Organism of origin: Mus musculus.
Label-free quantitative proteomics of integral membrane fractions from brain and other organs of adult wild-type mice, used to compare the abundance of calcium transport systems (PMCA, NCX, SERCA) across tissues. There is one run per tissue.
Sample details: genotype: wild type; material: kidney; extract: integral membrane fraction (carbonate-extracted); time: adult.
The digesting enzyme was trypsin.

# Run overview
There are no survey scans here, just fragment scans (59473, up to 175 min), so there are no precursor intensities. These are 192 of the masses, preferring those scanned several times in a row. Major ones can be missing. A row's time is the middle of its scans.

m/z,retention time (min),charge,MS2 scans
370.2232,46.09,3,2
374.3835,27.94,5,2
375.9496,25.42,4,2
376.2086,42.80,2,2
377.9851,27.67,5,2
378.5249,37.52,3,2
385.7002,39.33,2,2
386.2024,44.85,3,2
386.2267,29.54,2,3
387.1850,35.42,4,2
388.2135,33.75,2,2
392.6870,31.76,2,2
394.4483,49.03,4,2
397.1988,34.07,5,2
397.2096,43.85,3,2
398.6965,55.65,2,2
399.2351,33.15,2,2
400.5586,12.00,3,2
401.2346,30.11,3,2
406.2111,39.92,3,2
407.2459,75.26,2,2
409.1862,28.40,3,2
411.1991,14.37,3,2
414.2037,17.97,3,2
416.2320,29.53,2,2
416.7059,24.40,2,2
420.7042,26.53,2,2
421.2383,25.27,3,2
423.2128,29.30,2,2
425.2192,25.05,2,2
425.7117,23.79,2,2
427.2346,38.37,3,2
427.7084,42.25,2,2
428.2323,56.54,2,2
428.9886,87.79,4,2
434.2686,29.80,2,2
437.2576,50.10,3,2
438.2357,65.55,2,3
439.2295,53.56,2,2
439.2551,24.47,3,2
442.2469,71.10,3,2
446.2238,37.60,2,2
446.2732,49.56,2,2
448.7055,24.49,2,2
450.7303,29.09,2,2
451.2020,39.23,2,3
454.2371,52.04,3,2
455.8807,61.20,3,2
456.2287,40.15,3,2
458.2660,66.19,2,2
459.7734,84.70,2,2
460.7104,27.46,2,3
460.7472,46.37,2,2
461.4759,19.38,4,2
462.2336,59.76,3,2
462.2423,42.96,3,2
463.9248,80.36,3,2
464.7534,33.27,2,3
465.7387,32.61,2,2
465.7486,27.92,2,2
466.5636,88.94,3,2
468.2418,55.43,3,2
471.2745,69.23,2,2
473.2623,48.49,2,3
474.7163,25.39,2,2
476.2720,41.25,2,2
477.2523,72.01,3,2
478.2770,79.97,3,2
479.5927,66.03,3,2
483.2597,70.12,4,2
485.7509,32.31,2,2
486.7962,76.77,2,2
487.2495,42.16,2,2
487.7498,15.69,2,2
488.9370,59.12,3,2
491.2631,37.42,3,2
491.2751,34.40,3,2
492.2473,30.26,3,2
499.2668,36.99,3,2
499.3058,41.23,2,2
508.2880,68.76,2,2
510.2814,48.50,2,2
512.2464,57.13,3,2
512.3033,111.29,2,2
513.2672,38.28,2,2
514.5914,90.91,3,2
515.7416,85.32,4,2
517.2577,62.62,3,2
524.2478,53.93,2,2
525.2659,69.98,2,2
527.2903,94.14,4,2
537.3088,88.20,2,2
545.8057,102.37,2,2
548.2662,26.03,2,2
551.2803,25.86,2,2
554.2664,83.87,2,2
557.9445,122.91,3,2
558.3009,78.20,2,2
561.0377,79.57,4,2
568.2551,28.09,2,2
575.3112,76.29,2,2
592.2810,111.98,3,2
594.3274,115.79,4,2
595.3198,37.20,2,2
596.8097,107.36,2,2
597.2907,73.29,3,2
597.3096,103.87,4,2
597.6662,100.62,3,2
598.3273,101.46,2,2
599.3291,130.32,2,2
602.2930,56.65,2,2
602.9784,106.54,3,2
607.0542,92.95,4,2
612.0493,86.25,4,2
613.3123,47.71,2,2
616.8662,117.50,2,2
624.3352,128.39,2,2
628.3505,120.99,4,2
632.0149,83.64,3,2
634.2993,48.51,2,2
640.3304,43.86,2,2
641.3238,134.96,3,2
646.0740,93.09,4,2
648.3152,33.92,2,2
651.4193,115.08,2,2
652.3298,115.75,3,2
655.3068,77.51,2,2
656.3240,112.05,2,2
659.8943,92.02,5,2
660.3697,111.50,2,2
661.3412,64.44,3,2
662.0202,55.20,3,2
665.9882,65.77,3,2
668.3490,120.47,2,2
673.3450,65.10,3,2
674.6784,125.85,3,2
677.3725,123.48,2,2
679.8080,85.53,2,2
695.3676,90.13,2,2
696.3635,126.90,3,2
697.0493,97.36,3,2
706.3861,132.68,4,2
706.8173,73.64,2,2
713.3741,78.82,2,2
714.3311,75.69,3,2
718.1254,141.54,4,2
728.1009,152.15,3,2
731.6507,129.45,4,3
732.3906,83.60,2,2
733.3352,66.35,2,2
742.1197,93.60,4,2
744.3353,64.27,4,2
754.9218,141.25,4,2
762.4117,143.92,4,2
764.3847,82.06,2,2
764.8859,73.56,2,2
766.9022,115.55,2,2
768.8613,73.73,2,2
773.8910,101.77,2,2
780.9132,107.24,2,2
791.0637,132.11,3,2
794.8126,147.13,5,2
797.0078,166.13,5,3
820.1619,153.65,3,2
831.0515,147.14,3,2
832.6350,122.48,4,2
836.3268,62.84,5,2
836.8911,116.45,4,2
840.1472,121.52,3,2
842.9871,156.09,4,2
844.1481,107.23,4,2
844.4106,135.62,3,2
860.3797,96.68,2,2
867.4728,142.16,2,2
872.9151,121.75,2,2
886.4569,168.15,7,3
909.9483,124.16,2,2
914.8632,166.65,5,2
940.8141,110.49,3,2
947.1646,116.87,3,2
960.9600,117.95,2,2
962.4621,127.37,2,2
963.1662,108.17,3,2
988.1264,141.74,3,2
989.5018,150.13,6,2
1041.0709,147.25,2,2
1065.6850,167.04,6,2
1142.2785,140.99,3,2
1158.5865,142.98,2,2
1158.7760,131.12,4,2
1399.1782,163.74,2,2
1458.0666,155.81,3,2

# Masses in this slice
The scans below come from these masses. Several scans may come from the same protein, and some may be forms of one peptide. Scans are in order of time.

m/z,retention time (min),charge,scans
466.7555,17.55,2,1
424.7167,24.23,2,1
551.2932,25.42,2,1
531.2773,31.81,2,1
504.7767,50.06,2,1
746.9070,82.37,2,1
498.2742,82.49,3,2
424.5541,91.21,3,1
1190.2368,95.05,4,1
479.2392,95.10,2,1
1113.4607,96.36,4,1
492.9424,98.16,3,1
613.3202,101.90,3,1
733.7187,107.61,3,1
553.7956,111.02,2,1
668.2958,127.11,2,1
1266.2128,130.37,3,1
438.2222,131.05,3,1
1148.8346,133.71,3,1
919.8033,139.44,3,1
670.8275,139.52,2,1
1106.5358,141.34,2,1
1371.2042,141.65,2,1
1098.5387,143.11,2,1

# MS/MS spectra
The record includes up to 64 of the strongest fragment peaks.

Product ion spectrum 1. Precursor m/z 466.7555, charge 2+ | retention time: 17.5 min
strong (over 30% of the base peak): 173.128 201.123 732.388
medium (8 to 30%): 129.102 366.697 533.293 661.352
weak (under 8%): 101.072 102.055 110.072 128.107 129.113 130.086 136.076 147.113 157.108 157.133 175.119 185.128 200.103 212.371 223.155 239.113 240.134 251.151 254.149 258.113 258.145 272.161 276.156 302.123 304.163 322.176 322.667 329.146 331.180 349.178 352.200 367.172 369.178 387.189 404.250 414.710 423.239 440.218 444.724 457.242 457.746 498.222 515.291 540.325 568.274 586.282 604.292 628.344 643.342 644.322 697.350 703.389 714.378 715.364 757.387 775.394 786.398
Annotation:
m/z 147.113: y1
m/z 276.156: y2
m/z 404.250: y3
m/z 533.293: y4
m/z 661.352: y5
m/z 331.180: y5 2+
m/z 732.388: y6
m/z 366.697: y6 2+
m/z 423.239: y7 2+
m/z 201.123: b2
m/z 272.161: b3
m/z 786.398: b7
m/z 129.102: y1-H2O
m/z 130.086: y1-NH3
m/z 258.145: y2-H2O
m/z 643.342: y5-H2O
m/z 644.322: y5-NH3
m/z 322.176: y5-H2O 2+
m/z 322.667: y5-NH3 2+
m/z 714.378: y6-H2O
m/z 715.364: y6-NH3
m/z 254.149: b3-H2O
m/z 173.128: a2
m/z 457.746: precursor-H2O 2+
m/z 157.133: internal LA-CO
m/z 185.128: internal LA
m/z 200.103: internal AQ
m/z 329.146: internal AQE
m/z 369.178: internal EKE-H2O
m/z 387.189: internal EKE
m/z 457.242: internal AQEK
m/z 101.072: Q immonium
m/z 102.055: E immonium
Proposed sequence: SLAQEKEK [99%]
Protein: Glutamyl aminopeptidase (Enpep, P16406)

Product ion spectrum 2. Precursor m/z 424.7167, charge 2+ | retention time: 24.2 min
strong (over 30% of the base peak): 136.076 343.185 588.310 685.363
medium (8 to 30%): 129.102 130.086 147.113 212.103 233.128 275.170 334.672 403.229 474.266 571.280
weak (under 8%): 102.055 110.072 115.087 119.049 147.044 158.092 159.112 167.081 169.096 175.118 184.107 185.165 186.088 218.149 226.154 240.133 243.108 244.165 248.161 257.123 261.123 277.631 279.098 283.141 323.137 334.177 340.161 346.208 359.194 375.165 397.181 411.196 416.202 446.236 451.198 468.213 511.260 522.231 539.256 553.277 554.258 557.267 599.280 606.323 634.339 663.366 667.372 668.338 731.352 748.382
Annotation:
m/z 147.113: y1
m/z 218.149: y2
m/z 275.170: y3
m/z 346.208: y4
m/z 403.229: y5
m/z 474.266: y6
m/z 588.310: y7
m/z 685.363: y8
m/z 343.185: y8 2+
m/z 261.123: b2
m/z 375.165: b3
m/z 129.102: y1-H2O
m/z 130.086: y1-NH3
m/z 571.280: y7-NH3
m/z 668.338: y8-NH3
m/z 334.672: y8-NH3 2+
m/z 233.128: a2
m/z 416.202: precursor-NH3 2+
m/z 158.092: internal NA-CO
m/z 184.107: internal PN-CO
m/z 186.088: internal NA
m/z 212.103: internal PN
m/z 243.108: internal NAG
m/z 257.123: internal AGAG
m/z 283.141: internal PNA
m/z 340.161: internal PNAG
m/z 411.196: internal PNAGA
m/z 136.076: Y immonium
Proposed sequence: YPNAGAGAK [99%]
Protein: Glutamyl aminopeptidase (Enpep, P16406)

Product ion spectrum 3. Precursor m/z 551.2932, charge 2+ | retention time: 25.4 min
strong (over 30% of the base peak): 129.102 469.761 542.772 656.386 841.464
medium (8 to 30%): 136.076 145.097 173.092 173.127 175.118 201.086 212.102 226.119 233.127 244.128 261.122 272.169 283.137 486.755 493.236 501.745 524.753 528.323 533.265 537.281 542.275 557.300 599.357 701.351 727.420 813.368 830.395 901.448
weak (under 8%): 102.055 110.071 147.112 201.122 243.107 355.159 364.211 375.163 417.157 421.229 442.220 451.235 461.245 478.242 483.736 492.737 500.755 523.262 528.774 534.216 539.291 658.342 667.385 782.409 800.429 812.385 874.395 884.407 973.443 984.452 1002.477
Against scan 2, the neutral mass is about 253.15 Da heavier. The peaks in common include that scan's b2 and b3. Moved by the same mass: scan 2's y3 to 528.323 (y5 here), y4 to 599.357 (y6 here), y5 to 656.386 (y7 here), y6 to 727.420 (y8 here), y7 to 841.464 (y9 here).
Annotation:
m/z 175.118: y1
m/z 272.169: y2
m/z 528.323: y5
m/z 599.357: y6
m/z 656.386: y7
m/z 727.420: y8
m/z 364.211: y8 2+
m/z 841.464: y9
m/z 421.229: y9 2+
m/z 469.761: y10 2+
m/z 261.122: b2
m/z 375.163: b3
m/z 830.395: b9
m/z 461.245: y10-NH3 2+
m/z 243.107: b2-H2O
m/z 812.385: b9-H2O
m/z 233.127: a2
m/z 542.275: precursor-H2O 2+
m/z 542.772: precursor-NH3 2+
m/z 283.137: internal PNA
m/z 136.076: Y immonium
Proposed sequence: YPNAGAGAKPR [99%]
Protein: Glutamyl aminopeptidase (Enpep, P16406)

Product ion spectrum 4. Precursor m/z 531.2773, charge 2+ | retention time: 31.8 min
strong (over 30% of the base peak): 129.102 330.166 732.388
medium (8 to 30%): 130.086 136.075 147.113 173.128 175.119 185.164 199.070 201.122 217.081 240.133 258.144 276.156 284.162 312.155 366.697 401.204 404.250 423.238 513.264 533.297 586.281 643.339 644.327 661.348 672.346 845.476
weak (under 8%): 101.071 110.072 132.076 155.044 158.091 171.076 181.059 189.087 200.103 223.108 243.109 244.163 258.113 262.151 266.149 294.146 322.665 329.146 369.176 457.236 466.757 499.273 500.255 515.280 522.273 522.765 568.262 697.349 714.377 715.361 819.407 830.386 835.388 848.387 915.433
Compared with scan 1, this peptide measures about 129.04 Da heavier. The peaks in common include that scan's y1, y2, y3, y4, y5, y6, y6 2+ and y7 2+. Shifted by that mass: scan 1's b2 to 330.166 (b3 here), b3 to 401.204 (b4 here), b7 to 915.433 (b8 here).
Annotation:
m/z 147.113: y1
m/z 276.156: y2
m/z 404.250: y3
m/z 533.297: y4
m/z 661.348: y5
m/z 732.388: y6
m/z 366.697: y6 2+
m/z 845.476: y7
m/z 423.238: y7 2+
m/z 466.757: y8 2+
m/z 217.081: b2
m/z 330.166: b3
m/z 401.204: b4
m/z 915.433: b8
m/z 129.102: y1-H2O
m/z 130.086: y1-NH3
m/z 258.144: y2-H2O
m/z 515.280: y4-H2O
m/z 643.339: y5-H2O
m/z 644.327: y5-NH3
m/z 322.665: y5-NH3 2+
m/z 714.377: y6-H2O
m/z 715.361: y6-NH3
m/z 199.070: b2-H2O
m/z 312.155: b3-H2O
m/z 189.087: a2
m/z 522.273: precursor-H2O 2+
m/z 522.765: precursor-NH3 2+
m/z 173.128: internal SL-CO
m/z 200.103: internal AQ
m/z 201.122: internal SL
m/z 329.146: internal AQE
m/z 101.071: Q immonium
Proposed sequence: (fo)-TSLAQEKEK [90%]
Protein: Glutamyl aminopeptidase (Enpep, P16406)

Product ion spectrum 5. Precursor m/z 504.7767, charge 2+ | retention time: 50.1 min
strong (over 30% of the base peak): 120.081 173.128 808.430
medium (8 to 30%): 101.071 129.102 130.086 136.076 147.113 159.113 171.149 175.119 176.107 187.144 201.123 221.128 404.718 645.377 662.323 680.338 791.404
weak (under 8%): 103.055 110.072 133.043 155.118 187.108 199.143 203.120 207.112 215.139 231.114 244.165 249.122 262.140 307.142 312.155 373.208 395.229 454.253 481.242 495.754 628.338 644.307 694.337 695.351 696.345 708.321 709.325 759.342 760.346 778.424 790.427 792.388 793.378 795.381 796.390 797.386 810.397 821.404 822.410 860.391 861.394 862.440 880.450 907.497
Annotation:
m/z 147.113: y1
m/z 262.140: y2
m/z 808.430: y6
m/z 404.718: y6 2+
m/z 907.497: y7
m/z 454.253: y7 2+
m/z 201.123: b2
m/z 862.440: b7
m/z 129.102: y1-H2O
m/z 130.086: y1-NH3
m/z 628.338: y5-NH3
m/z 790.427: y6-H2O
m/z 791.404: y6-NH3
m/z 173.128: a2
m/z 136.076: Y immonium
Proposed sequence: TVYNRLDK [98%]
Protein: Glutamyl aminopeptidase (Enpep, P16406)

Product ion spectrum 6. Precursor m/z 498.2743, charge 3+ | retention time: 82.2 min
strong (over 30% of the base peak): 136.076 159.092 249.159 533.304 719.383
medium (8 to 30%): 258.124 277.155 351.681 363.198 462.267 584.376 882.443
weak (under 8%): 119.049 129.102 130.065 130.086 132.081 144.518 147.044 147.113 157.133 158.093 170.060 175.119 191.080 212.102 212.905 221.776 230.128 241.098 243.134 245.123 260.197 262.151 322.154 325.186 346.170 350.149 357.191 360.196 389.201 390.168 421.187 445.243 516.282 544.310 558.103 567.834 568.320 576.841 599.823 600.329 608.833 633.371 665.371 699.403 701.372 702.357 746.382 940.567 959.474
Annotation:
m/z 147.113: y1
m/z 260.197: y2
m/z 584.376: y5
m/z 699.403: y6
m/z 544.310: y9 2+
m/z 608.833: y10 2+
m/z 665.371: y11 2+
m/z 277.155: b2
m/z 129.102: y1-H2O
m/z 130.086: y1-NH3
m/z 599.823: y10-H2O 2+
m/z 389.201: b6-NH3 2+
m/z 249.159: a2
m/z 325.186: internal PNI
m/z 390.168: internal LEM(ox)
m/z 136.076: Y immonium
m/z 600.329: y10-H2O 2+ 13C
Proposed sequence: YLEM(ox)LKDPNIIK [99%]
Protein: Glutamyl aminopeptidase (Enpep, P16406)

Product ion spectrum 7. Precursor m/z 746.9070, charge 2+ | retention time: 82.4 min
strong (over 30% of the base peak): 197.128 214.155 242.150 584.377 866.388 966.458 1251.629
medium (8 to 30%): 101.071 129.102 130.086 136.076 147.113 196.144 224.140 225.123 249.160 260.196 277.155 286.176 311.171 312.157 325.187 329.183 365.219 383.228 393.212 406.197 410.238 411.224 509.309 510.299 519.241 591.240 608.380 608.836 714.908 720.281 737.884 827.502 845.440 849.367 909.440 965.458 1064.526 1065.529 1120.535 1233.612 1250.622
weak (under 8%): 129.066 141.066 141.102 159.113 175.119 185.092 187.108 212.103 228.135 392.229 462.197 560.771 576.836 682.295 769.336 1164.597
Same neutral mass as scan 6, at another charge and at about the same time. Shared peaks include that scan's b2, y1, y2, y5 and y10 2+.
Annotation:
m/z 147.113: y1
m/z 260.196: y2
m/z 584.377: y5
m/z 827.502: y7
m/z 608.836: y10 2+
m/z 277.155: b2
m/z 406.197: b3
m/z 909.440: b7
m/z 1120.535: b9
m/z 560.771: b9 2+
m/z 1233.612: b10
m/z 129.102: y1-H2O
m/z 130.086: y1-NH3
m/z 576.836: y10-CH4SO 2+
m/z 845.440: b7-CH4SO
m/z 249.160: a2
m/z 714.908: precursor-CH4SO 2+
m/z 325.187: internal PNI
m/z 136.076: Y immonium
Proposed sequence: YLEM(ox)LKDPNIIK [99%]
Protein: Glutamyl aminopeptidase (Enpep, P16406)
Likely also present: QLSVVVPSYNEEK/2 at m/z 746.39, with b2 242.150, b3 329.183, y4 519.241, y6 769.336, y7 866.388, y8 965.458, y9 1064.526, y11 1250.622

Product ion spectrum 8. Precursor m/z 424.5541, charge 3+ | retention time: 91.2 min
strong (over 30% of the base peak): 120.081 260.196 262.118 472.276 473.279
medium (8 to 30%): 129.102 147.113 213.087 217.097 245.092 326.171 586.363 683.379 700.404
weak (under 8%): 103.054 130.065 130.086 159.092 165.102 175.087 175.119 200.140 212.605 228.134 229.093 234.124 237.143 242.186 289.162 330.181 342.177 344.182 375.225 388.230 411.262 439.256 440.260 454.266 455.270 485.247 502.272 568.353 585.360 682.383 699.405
Annotation:
m/z 175.119: y1
m/z 289.162: y2
m/z 388.230: y3
m/z 502.272: y4
m/z 229.093: b2
m/z 342.177: b3
m/z 485.247: y4-NH3
m/z 159.092: W immonium
Proposed sequence: NNIEWLNVNR [90%]
Protein: Glutamyl aminopeptidase (Enpep, P16406)

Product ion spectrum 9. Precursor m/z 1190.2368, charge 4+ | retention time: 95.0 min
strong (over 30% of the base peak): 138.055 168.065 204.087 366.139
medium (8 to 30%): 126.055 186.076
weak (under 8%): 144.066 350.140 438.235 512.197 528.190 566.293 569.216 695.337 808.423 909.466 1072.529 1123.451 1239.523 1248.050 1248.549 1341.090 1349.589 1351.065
Annotation:
m/z 438.235: y3
m/z 566.293: y4
m/z 695.337: y5
m/z 808.423: y6
m/z 909.466: y7
m/z 1072.529: y8
m/z 1123.451: b11
m/z 138.055: oxonium HexNAc fragment
m/z 144.066: oxonium HexNAc fragment
m/z 168.065: oxonium HexNAc-2H2O
m/z 186.076: oxonium HexNAc-H2O
m/z 204.087: oxonium HexNAc
m/z 366.139: oxonium HexHexNAc
m/z 512.197: oxonium HexHexNAcFuc
m/z 528.190: oxonium Hex2HexNAc
m/z 1248.050: Y0 2+
m/z 1349.589: Y1 2+
m/z 1248.549: Y0 2+ 13C
Proposed sequence: YGMQNSGNEAAWNYTLEQYQK with an N-glycan of about 2263 Da, composition not settled [90%]
Protein: Glutamyl aminopeptidase (Enpep, P16406)

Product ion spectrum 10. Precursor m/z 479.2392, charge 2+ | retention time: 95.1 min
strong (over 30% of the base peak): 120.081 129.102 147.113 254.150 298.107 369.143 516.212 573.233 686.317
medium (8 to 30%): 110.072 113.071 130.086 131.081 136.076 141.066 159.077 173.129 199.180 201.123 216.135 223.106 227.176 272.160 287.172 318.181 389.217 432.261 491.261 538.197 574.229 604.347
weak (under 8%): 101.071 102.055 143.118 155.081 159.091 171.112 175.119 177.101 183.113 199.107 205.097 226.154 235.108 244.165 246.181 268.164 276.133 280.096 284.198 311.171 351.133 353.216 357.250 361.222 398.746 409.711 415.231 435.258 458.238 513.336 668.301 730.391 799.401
Annotation:
m/z 147.113: y1
m/z 298.107: y2
m/z 369.143: y3
m/z 516.212: y4
m/z 573.233: y5
m/z 686.317: y6
m/z 799.401: y7
m/z 159.077: b2
m/z 272.160: b3
m/z 129.102: y1-H2O
m/z 130.086: y1-NH3
m/z 280.096: y2-H2O
m/z 351.133: y3-H2O
m/z 141.066: b2-H2O
m/z 254.150: b3-H2O
m/z 131.081: a2
m/z 244.165: a3
m/z 143.118: internal LG-CO
m/z 171.112: internal LG
m/z 173.129: internal SI-CO
m/z 177.101: internal GF-CO
m/z 183.113: internal SI-H2O
m/z 199.180: internal IL-CO
m/z 201.123: internal SI
m/z 205.097: internal GF
m/z 227.176: internal IL
m/z 276.133: internal GFA
m/z 284.198: internal ILG
m/z 318.181: internal LGF
m/z 389.217: internal LGFA
m/z 120.081: F immonium
Proposed sequence: ASILGFAC(triox)K [90%]
Protein: Glutamyl aminopeptidase (Enpep, P16406)

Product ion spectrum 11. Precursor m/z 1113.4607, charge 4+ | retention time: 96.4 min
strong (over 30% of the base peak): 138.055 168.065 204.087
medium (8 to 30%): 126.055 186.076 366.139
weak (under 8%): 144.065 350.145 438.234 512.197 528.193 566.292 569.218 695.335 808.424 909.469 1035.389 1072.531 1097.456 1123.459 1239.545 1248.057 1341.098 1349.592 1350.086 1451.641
Annotation:
m/z 438.234: y3
m/z 566.292: y4
m/z 695.335: y5
m/z 808.424: y6
m/z 909.469: y7
m/z 1072.531: y8
m/z 1123.459: b11
m/z 1035.389: b10-NH3
m/z 138.055: oxonium HexNAc fragment
m/z 144.065: oxonium HexNAc fragment
m/z 168.065: oxonium HexNAc-2H2O
m/z 186.076: oxonium HexNAc-H2O
m/z 204.087: oxonium HexNAc
m/z 366.139: oxonium HexHexNAc
m/z 512.197: oxonium HexHexNAcFuc
m/z 528.193: oxonium Hex2HexNAc
m/z 1248.057: Y0 2+
m/z 1349.592: Y1 2+
m/z 1350.086: Y1 2+ 13C
Proposed sequence: YGMQNSGNEAAWNYTLEQYQK plus an N-glycan near 1956 Da; its composition is open [90%]
Protein: Glutamyl aminopeptidase (Enpep, P16406)

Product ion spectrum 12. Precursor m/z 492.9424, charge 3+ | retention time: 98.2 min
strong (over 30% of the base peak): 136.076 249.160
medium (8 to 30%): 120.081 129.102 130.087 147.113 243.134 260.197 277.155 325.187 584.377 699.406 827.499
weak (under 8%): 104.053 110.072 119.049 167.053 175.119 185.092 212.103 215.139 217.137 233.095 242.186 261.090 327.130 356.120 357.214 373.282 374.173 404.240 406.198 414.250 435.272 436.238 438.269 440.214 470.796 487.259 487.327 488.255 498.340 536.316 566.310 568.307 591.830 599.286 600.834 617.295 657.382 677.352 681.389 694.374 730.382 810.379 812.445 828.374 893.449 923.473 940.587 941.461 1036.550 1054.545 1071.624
Relative to scan 7, the neutral mass is about 15.99 Da lighter. Shared peaks include that scan's b2, b3, y1, y2, y5 and y7. Moved by the same mass, divided by the ion's charge: scan 7's b7 to 893.449, y10 2+ to 600.834.
Annotation:
m/z 147.113: y1
m/z 260.197: y2
m/z 373.282: y3
m/z 487.327: y4
m/z 584.377: y5
m/z 699.406: y6
m/z 827.499: y7
m/z 414.250: y7 2+
m/z 940.587: y8
m/z 470.796: y8 2+
m/z 1071.624: y9
m/z 536.316: y9 2+
m/z 600.834: y10 2+
m/z 657.382: y11 2+
m/z 277.155: b2
m/z 406.198: b3
m/z 893.449: b7
m/z 129.102: y1-H2O
m/z 130.087: y1-NH3
m/z 242.186: y2-H2O
m/z 681.389: y6-H2O
m/z 591.830: y10-H2O 2+
m/z 249.160: a2
m/z 212.103: internal PN
m/z 215.139: internal LE-CO
m/z 233.095: internal EM-CO
m/z 243.134: internal LE
m/z 261.090: internal EM
m/z 325.187: internal PNI
m/z 327.130: internal DPN
m/z 357.214: internal LKD
m/z 374.173: internal LEM
m/z 438.269: internal PNII
m/z 440.214: internal DPNI
m/z 487.259: internal LEML
m/z 488.255: internal MLKD
m/z 104.053: M immonium
m/z 136.076: Y immonium
Proposed sequence: YLEMLKDPNIIK [99%]
Protein: Glutamyl aminopeptidase (Enpep, P16406)

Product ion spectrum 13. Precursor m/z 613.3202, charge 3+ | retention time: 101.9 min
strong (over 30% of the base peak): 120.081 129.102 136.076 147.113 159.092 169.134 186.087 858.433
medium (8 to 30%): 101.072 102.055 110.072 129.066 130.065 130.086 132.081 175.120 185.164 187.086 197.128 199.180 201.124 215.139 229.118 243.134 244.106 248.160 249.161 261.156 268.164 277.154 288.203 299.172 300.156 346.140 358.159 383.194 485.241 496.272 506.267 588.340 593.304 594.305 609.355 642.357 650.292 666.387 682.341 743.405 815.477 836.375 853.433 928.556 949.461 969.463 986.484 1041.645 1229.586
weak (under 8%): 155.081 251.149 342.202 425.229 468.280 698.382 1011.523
Annotation:
m/z 147.113: y1
m/z 248.160: y2
m/z 642.357: y6
m/z 743.405: y7
m/z 858.433: y8
m/z 986.484: y9
m/z 1229.586: y11
m/z 197.128: b2
m/z 268.164: b3
m/z 383.194: b4
m/z 496.272: b5
m/z 609.355: b6
m/z 666.387: b7
m/z 129.102: y1-H2O
m/z 130.086: y1-NH3
m/z 969.463: y9-NH3
m/z 485.241: y9-NH3 2+
m/z 169.134: a2
m/z 468.280: a5
m/z 300.156: internal ADL
m/z 342.202: internal DLL
m/z 101.072: Q immonium
m/z 110.072: H immonium
m/z 159.092: W immonium
Proposed sequence: PVADLLGWQDTGSHITK [99%]
Protein: Glutamyl aminopeptidase (Enpep, P16406)

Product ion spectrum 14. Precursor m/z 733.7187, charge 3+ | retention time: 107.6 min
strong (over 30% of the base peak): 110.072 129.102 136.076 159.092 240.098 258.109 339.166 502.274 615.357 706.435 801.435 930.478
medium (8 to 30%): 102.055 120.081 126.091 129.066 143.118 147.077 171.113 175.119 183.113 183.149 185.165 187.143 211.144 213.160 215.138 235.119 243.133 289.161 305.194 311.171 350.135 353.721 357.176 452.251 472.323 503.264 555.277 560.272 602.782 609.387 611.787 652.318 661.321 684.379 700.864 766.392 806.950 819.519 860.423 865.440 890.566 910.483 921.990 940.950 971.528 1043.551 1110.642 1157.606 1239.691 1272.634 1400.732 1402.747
Against scan 8, this peptide measures about 927.49 Da heavier. The peaks in common include scan 8's y1, y2 and y4.
Annotation:
m/z 175.119: y1
m/z 289.161: y2
m/z 502.274: y4
m/z 615.357: y5
m/z 801.435: y6
m/z 930.478: y7
m/z 1157.606: y9
m/z 1272.634: y10
m/z 1400.732: y11
m/z 700.864: y11 2+
m/z 865.440: y14 2+
m/z 921.990: y15 2+
m/z 971.528: y16 2+
m/z 258.109: b2
m/z 357.176: b3
m/z 240.098: b2-H2O
m/z 339.166: b3-H2O
m/z 452.251: b4-H2O
m/z 910.483: b8-NH3
m/z 102.055: a1
m/z 159.092: W immonium
Proposed sequence: EQVLETVKN(deam)NIEWLNVNR [90%]; EQVLETVKNN(deam)IEWLNVNR [10%]
The doubt is over which residue is modified.
Protein: Glutamyl aminopeptidase (Enpep, P16406)

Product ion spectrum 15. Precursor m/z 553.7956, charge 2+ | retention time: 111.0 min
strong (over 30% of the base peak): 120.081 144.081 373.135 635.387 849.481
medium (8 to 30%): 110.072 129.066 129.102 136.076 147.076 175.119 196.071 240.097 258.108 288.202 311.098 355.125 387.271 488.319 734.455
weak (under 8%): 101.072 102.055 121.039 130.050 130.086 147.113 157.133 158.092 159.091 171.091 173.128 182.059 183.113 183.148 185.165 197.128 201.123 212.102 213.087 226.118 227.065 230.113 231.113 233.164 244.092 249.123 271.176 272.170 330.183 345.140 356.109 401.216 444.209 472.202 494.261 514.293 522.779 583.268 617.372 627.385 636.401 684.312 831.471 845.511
Annotation:
m/z 175.119: y1
m/z 288.202: y2
m/z 387.271: y3
m/z 488.319: y4
m/z 635.387: y5
m/z 734.455: y6
m/z 849.481: y7
m/z 130.050: b1
m/z 258.108: b2
m/z 373.135: b3
m/z 472.202: b4
m/z 158.092: y1-NH3
m/z 271.176: y2-NH3
m/z 617.372: y5-H2O
m/z 831.471: y7-H2O
m/z 240.097: b2-H2O
m/z 355.125: b3-H2O
m/z 356.109: b3-NH3
m/z 102.055: a1
m/z 230.113: a2
m/z 345.140: a3
m/z 444.209: a4
m/z 173.128: internal TV-CO
m/z 183.113: internal TV-H2O
m/z 201.123: internal TV
m/z 231.113: internal FT-H2O
m/z 244.092: internal QD
m/z 249.123: internal FT
m/z 101.072: Q immonium
m/z 120.081: F immonium
Proposed sequence: (fo)-TQDVFTVIR [90%]
Protein: Glutamyl aminopeptidase (Enpep, P16406)

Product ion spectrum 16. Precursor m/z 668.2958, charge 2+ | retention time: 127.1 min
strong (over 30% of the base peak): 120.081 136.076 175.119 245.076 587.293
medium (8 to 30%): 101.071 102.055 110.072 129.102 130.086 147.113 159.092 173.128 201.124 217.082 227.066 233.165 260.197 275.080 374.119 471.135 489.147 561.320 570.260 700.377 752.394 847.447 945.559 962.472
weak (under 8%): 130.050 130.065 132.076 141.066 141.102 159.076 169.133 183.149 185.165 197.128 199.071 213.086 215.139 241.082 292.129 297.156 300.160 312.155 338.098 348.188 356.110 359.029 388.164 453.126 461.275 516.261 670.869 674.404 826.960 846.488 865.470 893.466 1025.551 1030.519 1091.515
Annotation:
m/z 175.119: y1
m/z 587.293: y4
m/z 700.377: y5
m/z 847.447: y6
m/z 962.472: y7
m/z 1091.515: y8
m/z 245.076: b2
m/z 374.119: b3
m/z 489.147: b4
m/z 227.066: b2-H2O
m/z 356.110: b3-H2O
m/z 471.135: b4-H2O
m/z 217.082: a2
m/z 102.055: E immonium
m/z 120.081: F immonium
m/z 159.092: W immonium
Proposed sequence: (fo)-SEEDFLPWER [85%]
Protein: Glutamyl aminopeptidase (Enpep, P16406)

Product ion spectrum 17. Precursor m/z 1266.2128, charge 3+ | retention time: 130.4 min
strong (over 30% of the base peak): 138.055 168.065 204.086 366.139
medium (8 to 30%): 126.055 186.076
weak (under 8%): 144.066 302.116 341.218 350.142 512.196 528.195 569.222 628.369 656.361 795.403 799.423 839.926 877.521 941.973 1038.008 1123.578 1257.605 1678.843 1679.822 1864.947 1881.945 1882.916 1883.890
Annotation: nothing assigned
Proposed sequence: no peptide assigned

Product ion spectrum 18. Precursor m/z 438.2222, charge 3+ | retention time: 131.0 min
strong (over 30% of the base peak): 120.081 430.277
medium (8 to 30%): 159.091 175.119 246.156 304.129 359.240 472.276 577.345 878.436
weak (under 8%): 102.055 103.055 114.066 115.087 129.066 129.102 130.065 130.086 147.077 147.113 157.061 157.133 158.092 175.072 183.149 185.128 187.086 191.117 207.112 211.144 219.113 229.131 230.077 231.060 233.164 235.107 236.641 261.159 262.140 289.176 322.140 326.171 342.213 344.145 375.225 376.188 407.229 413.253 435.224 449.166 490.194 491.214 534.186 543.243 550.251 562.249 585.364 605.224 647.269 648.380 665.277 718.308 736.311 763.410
Annotation:
m/z 175.119: y1
m/z 246.156: y2
m/z 359.240: y3
m/z 430.277: y4
m/z 577.345: y5
m/z 289.176: y5 2+
m/z 648.380: y6
m/z 763.410: y7
m/z 878.436: y8
m/z 175.072: b2
m/z 322.140: b3
m/z 435.224: b4
m/z 550.251: b5
m/z 665.277: b6
m/z 736.311: b7
m/z 158.092: y1-NH3
m/z 229.131: y2-NH3
m/z 342.213: y3-NH3
m/z 413.253: y4-NH3
m/z 157.061: b2-H2O
m/z 304.129: b3-H2O
m/z 647.269: b6-H2O
m/z 718.308: b7-H2O
m/z 147.077: a2
m/z 407.229: a4
m/z 157.133: internal AL-CO
m/z 185.128: internal AL
m/z 191.117: internal AF-CO
m/z 207.112: internal SF-CO
m/z 219.113: internal AF
m/z 231.060: internal DD
m/z 233.164: internal FI-CO
m/z 235.107: internal SF
m/z 261.159: internal FI
m/z 344.145: internal IDD
m/z 376.188: internal FID
m/z 449.166: internal DDAF
m/z 491.214: internal FIDD
m/z 120.081: F immonium
Proposed sequence: SSFIDDAFALAR [99%]
Protein: Glutamyl aminopeptidase (Enpep, P16406)
Likely also present: DGGLEAWLPLDK/3 at m/z 438.56, with y1 147.113, b3 230.077, y2 262.140, y3 375.225, y4 472.276, b6 543.243, y5 585.364

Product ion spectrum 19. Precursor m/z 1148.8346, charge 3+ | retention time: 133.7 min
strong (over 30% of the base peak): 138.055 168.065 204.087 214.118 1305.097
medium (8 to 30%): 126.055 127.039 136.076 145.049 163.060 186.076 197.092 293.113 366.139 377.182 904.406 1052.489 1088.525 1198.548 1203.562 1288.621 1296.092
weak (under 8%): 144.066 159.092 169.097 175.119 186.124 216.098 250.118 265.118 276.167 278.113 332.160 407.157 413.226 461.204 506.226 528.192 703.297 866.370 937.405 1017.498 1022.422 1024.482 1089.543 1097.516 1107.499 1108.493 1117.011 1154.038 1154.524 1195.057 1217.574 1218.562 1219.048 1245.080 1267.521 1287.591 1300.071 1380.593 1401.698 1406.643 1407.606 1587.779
Annotation:
m/z 175.119: y1
m/z 276.167: y2
m/z 413.226: y3
m/z 214.118: b2
m/z 377.182: b3
m/z 506.226: b4
m/z 1022.422: b9
m/z 197.092: b2-NH3
m/z 1107.499: b20-H2O 2+
m/z 186.124: a2
m/z 138.055: oxonium HexNAc fragment
m/z 144.066: oxonium HexNAc fragment
m/z 168.065: oxonium HexNAc-2H2O
m/z 186.076: oxonium HexNAc-H2O
m/z 204.087: oxonium HexNAc
m/z 366.139: oxonium HexHexNAc
m/z 528.192: oxonium Hex2HexNAc
m/z 1203.562: Y0 2+
m/z 1305.097: Y1 2+
m/z 1406.643: Y2 2+
m/z 216.098: internal GGT
m/z 250.118: internal NY-CO
m/z 265.118: internal YE-CO
m/z 278.113: internal NY
m/z 293.113: internal YE
m/z 407.157: internal NYE
m/z 136.076: Y immonium
m/z 159.092: W immonium
Proposed sequence: VNYEGGTWDWIAEALSSNHTR carrying about 1038 Da of N-glycan of unsettled composition [90%]
Protein: Glutamyl aminopeptidase (Enpep, P16406)

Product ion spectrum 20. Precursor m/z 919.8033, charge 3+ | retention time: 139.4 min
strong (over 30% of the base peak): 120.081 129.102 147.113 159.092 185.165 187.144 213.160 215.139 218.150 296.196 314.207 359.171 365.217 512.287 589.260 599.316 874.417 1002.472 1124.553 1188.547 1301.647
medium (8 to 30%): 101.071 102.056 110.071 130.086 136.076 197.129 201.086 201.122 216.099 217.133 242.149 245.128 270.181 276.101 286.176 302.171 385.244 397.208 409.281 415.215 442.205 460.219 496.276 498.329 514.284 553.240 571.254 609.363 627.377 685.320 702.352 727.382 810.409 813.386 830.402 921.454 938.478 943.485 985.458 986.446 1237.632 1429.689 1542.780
Annotation:
m/z 147.113: y1
m/z 218.150: y2
m/z 365.217: y3
m/z 512.287: y4
m/z 599.316: y5
m/z 727.382: y6
m/z 874.417: y7
m/z 1002.472: y8
m/z 1188.547: y9
m/z 1301.647: y10
m/z 1429.689: y11
m/z 1542.780: y12
m/z 213.160: b2
m/z 314.207: b3
m/z 498.329: b5
m/z 627.377: b6
m/z 129.102: y1-H2O
m/z 130.086: y1-NH3
m/z 201.122: y2-NH3
m/z 938.478: y8-CH4SO
m/z 985.458: y8-NH3
m/z 1124.553: y9-CH4SO
m/z 1237.632: y10-CH4SO
m/z 296.196: b3-H2O
m/z 409.281: b4-H2O
m/z 609.363: b6-H2O
m/z 185.165: a2
m/z 187.144: internal TI-CO
m/z 197.129: internal TI-H2O
m/z 201.086: internal AE
m/z 215.139: internal TI
m/z 216.099: internal NT
m/z 217.133: internal PF-CO
m/z 242.149: internal LQ
m/z 245.128: internal PF
m/z 276.101: internal QM(ox)
m/z 286.176: internal TIA
m/z 359.171: internal PFN
m/z 385.244: internal VTIA
m/z 460.219: internal PFNT
m/z 589.260: internal PFNTE
m/z 101.071: Q immonium
m/z 102.056: E immonium
m/z 120.081: F immonium
m/z 159.092: W immonium
Proposed sequence: IVTIAEPFNTELQLWQM(ox)QSFFAK [99%]
Protein: Glutamyl aminopeptidase (Enpep, P16406)

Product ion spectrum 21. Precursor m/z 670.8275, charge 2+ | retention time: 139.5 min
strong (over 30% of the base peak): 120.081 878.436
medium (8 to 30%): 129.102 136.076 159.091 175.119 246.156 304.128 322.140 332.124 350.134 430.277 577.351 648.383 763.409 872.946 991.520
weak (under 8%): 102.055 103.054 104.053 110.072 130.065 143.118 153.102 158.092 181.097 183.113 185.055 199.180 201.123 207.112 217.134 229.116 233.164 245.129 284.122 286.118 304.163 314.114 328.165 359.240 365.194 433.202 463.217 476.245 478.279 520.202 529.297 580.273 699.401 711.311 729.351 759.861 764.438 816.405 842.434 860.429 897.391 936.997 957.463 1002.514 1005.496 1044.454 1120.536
Compared with scan 18, this peptide measures about 28.00 Da heavier. The peaks in common include scan 18's y1, y2, y3, y4, y5, y6, y7 and y8. Moved by the same mass: that scan's b3 to 350.134, b4 to 463.217.
Annotation:
m/z 175.119: y1
m/z 246.156: y2
m/z 359.240: y3
m/z 430.277: y4
m/z 577.351: y5
m/z 648.383: y6
m/z 763.409: y7
m/z 878.436: y8
m/z 991.520: y9
m/z 350.134: b3
m/z 463.217: b4
m/z 158.092: y1-NH3
m/z 860.429: y8-H2O
m/z 185.055: b2-H2O
m/z 332.124: b3-H2O
m/z 322.140: a3
m/z 201.123: internal ID-CO
m/z 229.116: internal ID
m/z 120.081: F immonium
Proposed sequence: (fo)-SSFIDDAFALAR [85%]
Protein: Glutamyl aminopeptidase (Enpep, P16406)

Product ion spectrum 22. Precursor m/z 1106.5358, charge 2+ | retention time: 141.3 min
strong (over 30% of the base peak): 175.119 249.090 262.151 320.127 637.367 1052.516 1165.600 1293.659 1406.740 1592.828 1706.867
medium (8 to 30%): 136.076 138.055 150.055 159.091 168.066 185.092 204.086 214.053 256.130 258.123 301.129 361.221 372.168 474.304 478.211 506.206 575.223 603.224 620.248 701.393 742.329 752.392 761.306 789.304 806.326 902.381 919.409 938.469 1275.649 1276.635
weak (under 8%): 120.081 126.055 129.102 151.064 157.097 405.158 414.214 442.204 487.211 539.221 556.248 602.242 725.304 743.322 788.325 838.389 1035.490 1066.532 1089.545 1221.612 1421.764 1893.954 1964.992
Annotation:
m/z 175.119: y1
m/z 262.151: y2
m/z 361.221: y3
m/z 474.304: y4
m/z 637.367: y5
m/z 752.392: y6
m/z 938.469: y7
m/z 1052.516: y8
m/z 1165.600: y9
m/z 1293.659: y10
m/z 1406.740: y11
m/z 1592.828: y12
m/z 1706.867: y13
m/z 249.090: b2
m/z 320.127: b3
m/z 506.206: b4
m/z 620.248: b5
m/z 806.326: b6
m/z 919.409: b7
m/z 1035.490: y8-NH3
m/z 1275.649: y10-H2O
m/z 1276.635: y10-NH3
m/z 185.092: b2-CH4SO
m/z 256.130: b3-CH4SO
m/z 556.248: b5-CH4SO
m/z 602.242: b5-H2O
m/z 603.224: b5-NH3
m/z 742.329: b6-CH4SO
m/z 788.325: b6-H2O
m/z 789.304: b6-NH3
m/z 902.381: b7-NH3
m/z 478.211: a4
m/z 258.123: internal AW
m/z 301.129: internal WN
m/z 372.168: internal AWN
m/z 405.158: internal M(ox)AW
m/z 414.214: internal NWI
m/z 487.211: internal WNW
m/z 136.076: Y immonium
m/z 159.091: W immonium
Proposed sequence: TM(ox)AWNWIQLNWDYLVSR [99%]
Protein: Glutamyl aminopeptidase (Enpep, P16406)

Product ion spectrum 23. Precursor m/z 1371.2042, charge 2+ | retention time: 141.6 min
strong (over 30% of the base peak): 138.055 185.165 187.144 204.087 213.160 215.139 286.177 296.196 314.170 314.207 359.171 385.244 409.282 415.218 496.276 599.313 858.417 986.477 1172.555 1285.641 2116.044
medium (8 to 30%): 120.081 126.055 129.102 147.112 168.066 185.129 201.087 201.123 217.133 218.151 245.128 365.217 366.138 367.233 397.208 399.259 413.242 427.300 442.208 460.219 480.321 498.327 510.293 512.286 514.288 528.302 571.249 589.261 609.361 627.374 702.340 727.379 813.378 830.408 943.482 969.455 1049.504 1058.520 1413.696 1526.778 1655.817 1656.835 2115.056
Compared with scan 20, this peptide measures about 15.99 Da lighter. The peaks in common include scan 20's b5, b6, y1, y2, y3, y4, y5 and y6. Shifted by that mass: scan 20's y7 to 858.417, y8 to 986.477, y9 to 1172.555, y10 to 1285.641, y11 to 1413.696.
Annotation:
m/z 147.112: y1
m/z 218.151: y2
m/z 365.217: y3
m/z 512.286: y4
m/z 599.313: y5
m/z 727.379: y6
m/z 858.417: y7
m/z 986.477: y8
m/z 1172.555: y9
m/z 1285.641: y10
m/z 1413.696: y11
m/z 1526.778: y12
m/z 1655.817: y13
m/z 2115.056: y17
m/z 213.160: b2
m/z 314.207: b3
m/z 498.327: b5
m/z 627.374: b6
m/z 129.102: y1-H2O
m/z 201.123: y2-NH3
m/z 969.455: y8-NH3
m/z 1049.504: y17-NH3 2+
m/z 296.196: b3-H2O
m/z 409.282: b4-H2O
m/z 480.321: b5-H2O
m/z 609.361: b6-H2O
m/z 185.165: a2
m/z 185.129: internal IA
m/z 187.144: internal TI-CO
m/z 201.087: internal AE
m/z 215.139: internal TI
m/z 217.133: internal PF-CO
m/z 245.128: internal PF
m/z 286.177: internal TIA
m/z 314.170: internal IAE
m/z 359.171: internal PFN
m/z 385.244: internal VTIA
m/z 415.218: internal TIAE
m/z 460.219: internal PFNT
m/z 589.261: internal PFNTE
m/z 702.340: internal PFNTEL
m/z 120.081: F immonium
m/z 1656.835: y13 13C
m/z 2116.044: y17 13C
Proposed sequence: IVTIAEPFNTELQLWQMQSFFAK [98%]
Protein: Glutamyl aminopeptidase (Enpep, P16406)

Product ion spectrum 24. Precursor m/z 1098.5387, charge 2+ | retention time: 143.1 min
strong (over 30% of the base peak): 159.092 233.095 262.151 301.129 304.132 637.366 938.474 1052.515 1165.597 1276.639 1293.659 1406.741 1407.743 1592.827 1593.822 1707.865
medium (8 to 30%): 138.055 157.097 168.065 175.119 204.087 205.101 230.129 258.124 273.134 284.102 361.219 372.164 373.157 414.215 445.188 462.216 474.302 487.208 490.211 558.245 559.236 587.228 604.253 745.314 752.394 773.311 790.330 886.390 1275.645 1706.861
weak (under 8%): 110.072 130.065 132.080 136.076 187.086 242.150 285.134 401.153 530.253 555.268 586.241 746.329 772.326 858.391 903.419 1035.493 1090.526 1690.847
Compared with scan 22, this peptide measures about 15.99 Da lighter. The peaks in common include that scan's y6, y7, y8, y9, y10, y11, y12 and y13. Shifted by that mass: scan 22's b2 to 233.095, b3 to 304.132, b4 to 490.211, b5 to 604.253, b6 to 790.330.
Annotation:
m/z 175.119: y1
m/z 262.151: y2
m/z 361.219: y3
m/z 474.302: y4
m/z 637.366: y5
m/z 752.394: y6
m/z 938.474: y7
m/z 1052.515: y8
m/z 1165.597: y9
m/z 1293.659: y10
m/z 1406.741: y11
m/z 1592.827: y12
m/z 1706.861: y13
m/z 233.095: b2
m/z 304.132: b3
m/z 490.211: b4
m/z 604.253: b5
m/z 790.330: b6
m/z 903.419: b7
m/z 1035.493: y8-NH3
m/z 1275.645: y10-H2O
m/z 1276.639: y10-NH3
m/z 586.241: b5-H2O
m/z 587.228: b5-NH3
m/z 772.326: b6-H2O
m/z 773.311: b6-NH3
m/z 886.390: b7-NH3
m/z 205.101: a2
m/z 462.216: a4
m/z 230.129: internal AW-CO
m/z 242.150: internal IQ
m/z 258.124: internal AW
m/z 273.134: internal WN-CO
m/z 301.129: internal WN
m/z 372.164: internal AWN
m/z 414.215: internal NWI
m/z 487.208: internal WNW
m/z 558.245: internal AWNW
m/z 136.076: Y immonium
m/z 159.092: W immonium
m/z 1407.743: y11 13C
m/z 1593.822: y12 13C
m/z 1707.865: y13 13C
Proposed sequence: TMAWNWIQLNWDYLVSR [99%]
Protein: Glutamyl aminopeptidase (Enpep, P16406)

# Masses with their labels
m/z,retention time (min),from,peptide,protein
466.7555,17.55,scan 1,SLAQEKEK,Enpep
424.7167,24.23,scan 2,YPNAGAGAK,Enpep
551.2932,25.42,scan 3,YPNAGAGAKPR,Enpep
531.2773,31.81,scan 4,(fo)-TSLAQEKEK,Enpep
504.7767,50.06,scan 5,TVYNRLDK,Enpep
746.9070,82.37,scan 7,YLEM(ox)LKDPNIIK,Enpep
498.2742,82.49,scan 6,YLEM(ox)LKDPNIIK,Enpep
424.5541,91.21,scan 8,NNIEWLNVNR,Enpep
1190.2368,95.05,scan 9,"YGMQNSGNEAAWNYTLEQYQK, glycosylated (about 2263 Da of glycan, composition uncertain)",Enpep
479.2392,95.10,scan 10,ASILGFAC(triox)K,Enpep
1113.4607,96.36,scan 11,"YGMQNSGNEAAWNYTLEQYQK, glycosylated (about 1956 Da of glycan, composition uncertain)",Enpep
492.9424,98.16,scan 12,YLEMLKDPNIIK,Enpep
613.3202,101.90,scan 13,PVADLLGWQDTGSHITK,Enpep
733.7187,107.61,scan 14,EQVLETVKN(deam)NIEWLNVNR (site uncertain),Enpep
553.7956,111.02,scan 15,(fo)-TQDVFTVIR,Enpep
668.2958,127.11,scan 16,(fo)-SEEDFLPWER,Enpep
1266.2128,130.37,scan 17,no label,-
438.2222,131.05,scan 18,SSFIDDAFALAR,Enpep
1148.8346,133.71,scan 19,VNYEGGTWDWIAEALSSNHTR carrying about 1038 Da of N-glycan of unsettled composition,Enpep
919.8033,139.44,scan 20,IVTIAEPFNTELQLWQM(ox)QSFFAK,Enpep
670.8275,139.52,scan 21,(fo)-SSFIDDAFALAR,Enpep
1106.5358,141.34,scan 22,TM(ox)AWNWIQLNWDYLVSR,Enpep
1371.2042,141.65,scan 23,IVTIAEPFNTELQLWQMQSFFAK,Enpep
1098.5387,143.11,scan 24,TMAWNWIQLNWDYLVSR,Enpep

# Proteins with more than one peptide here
- Scans 1, 2, 3, 4, 5, 6, 7, 8, 9, 10, 11, 12, 13, 14, 15, 16, 18, 19, 20, 21, 22, 23 and 24: 17 peptides of Glutamyl aminopeptidase (Enpep, P16406). These scans cover residues 586-593, 620-640, 647-658, 676-685, 717-733, 737-745, 780-809, 826-846, 856-872 and 883-934 of its 945 residues.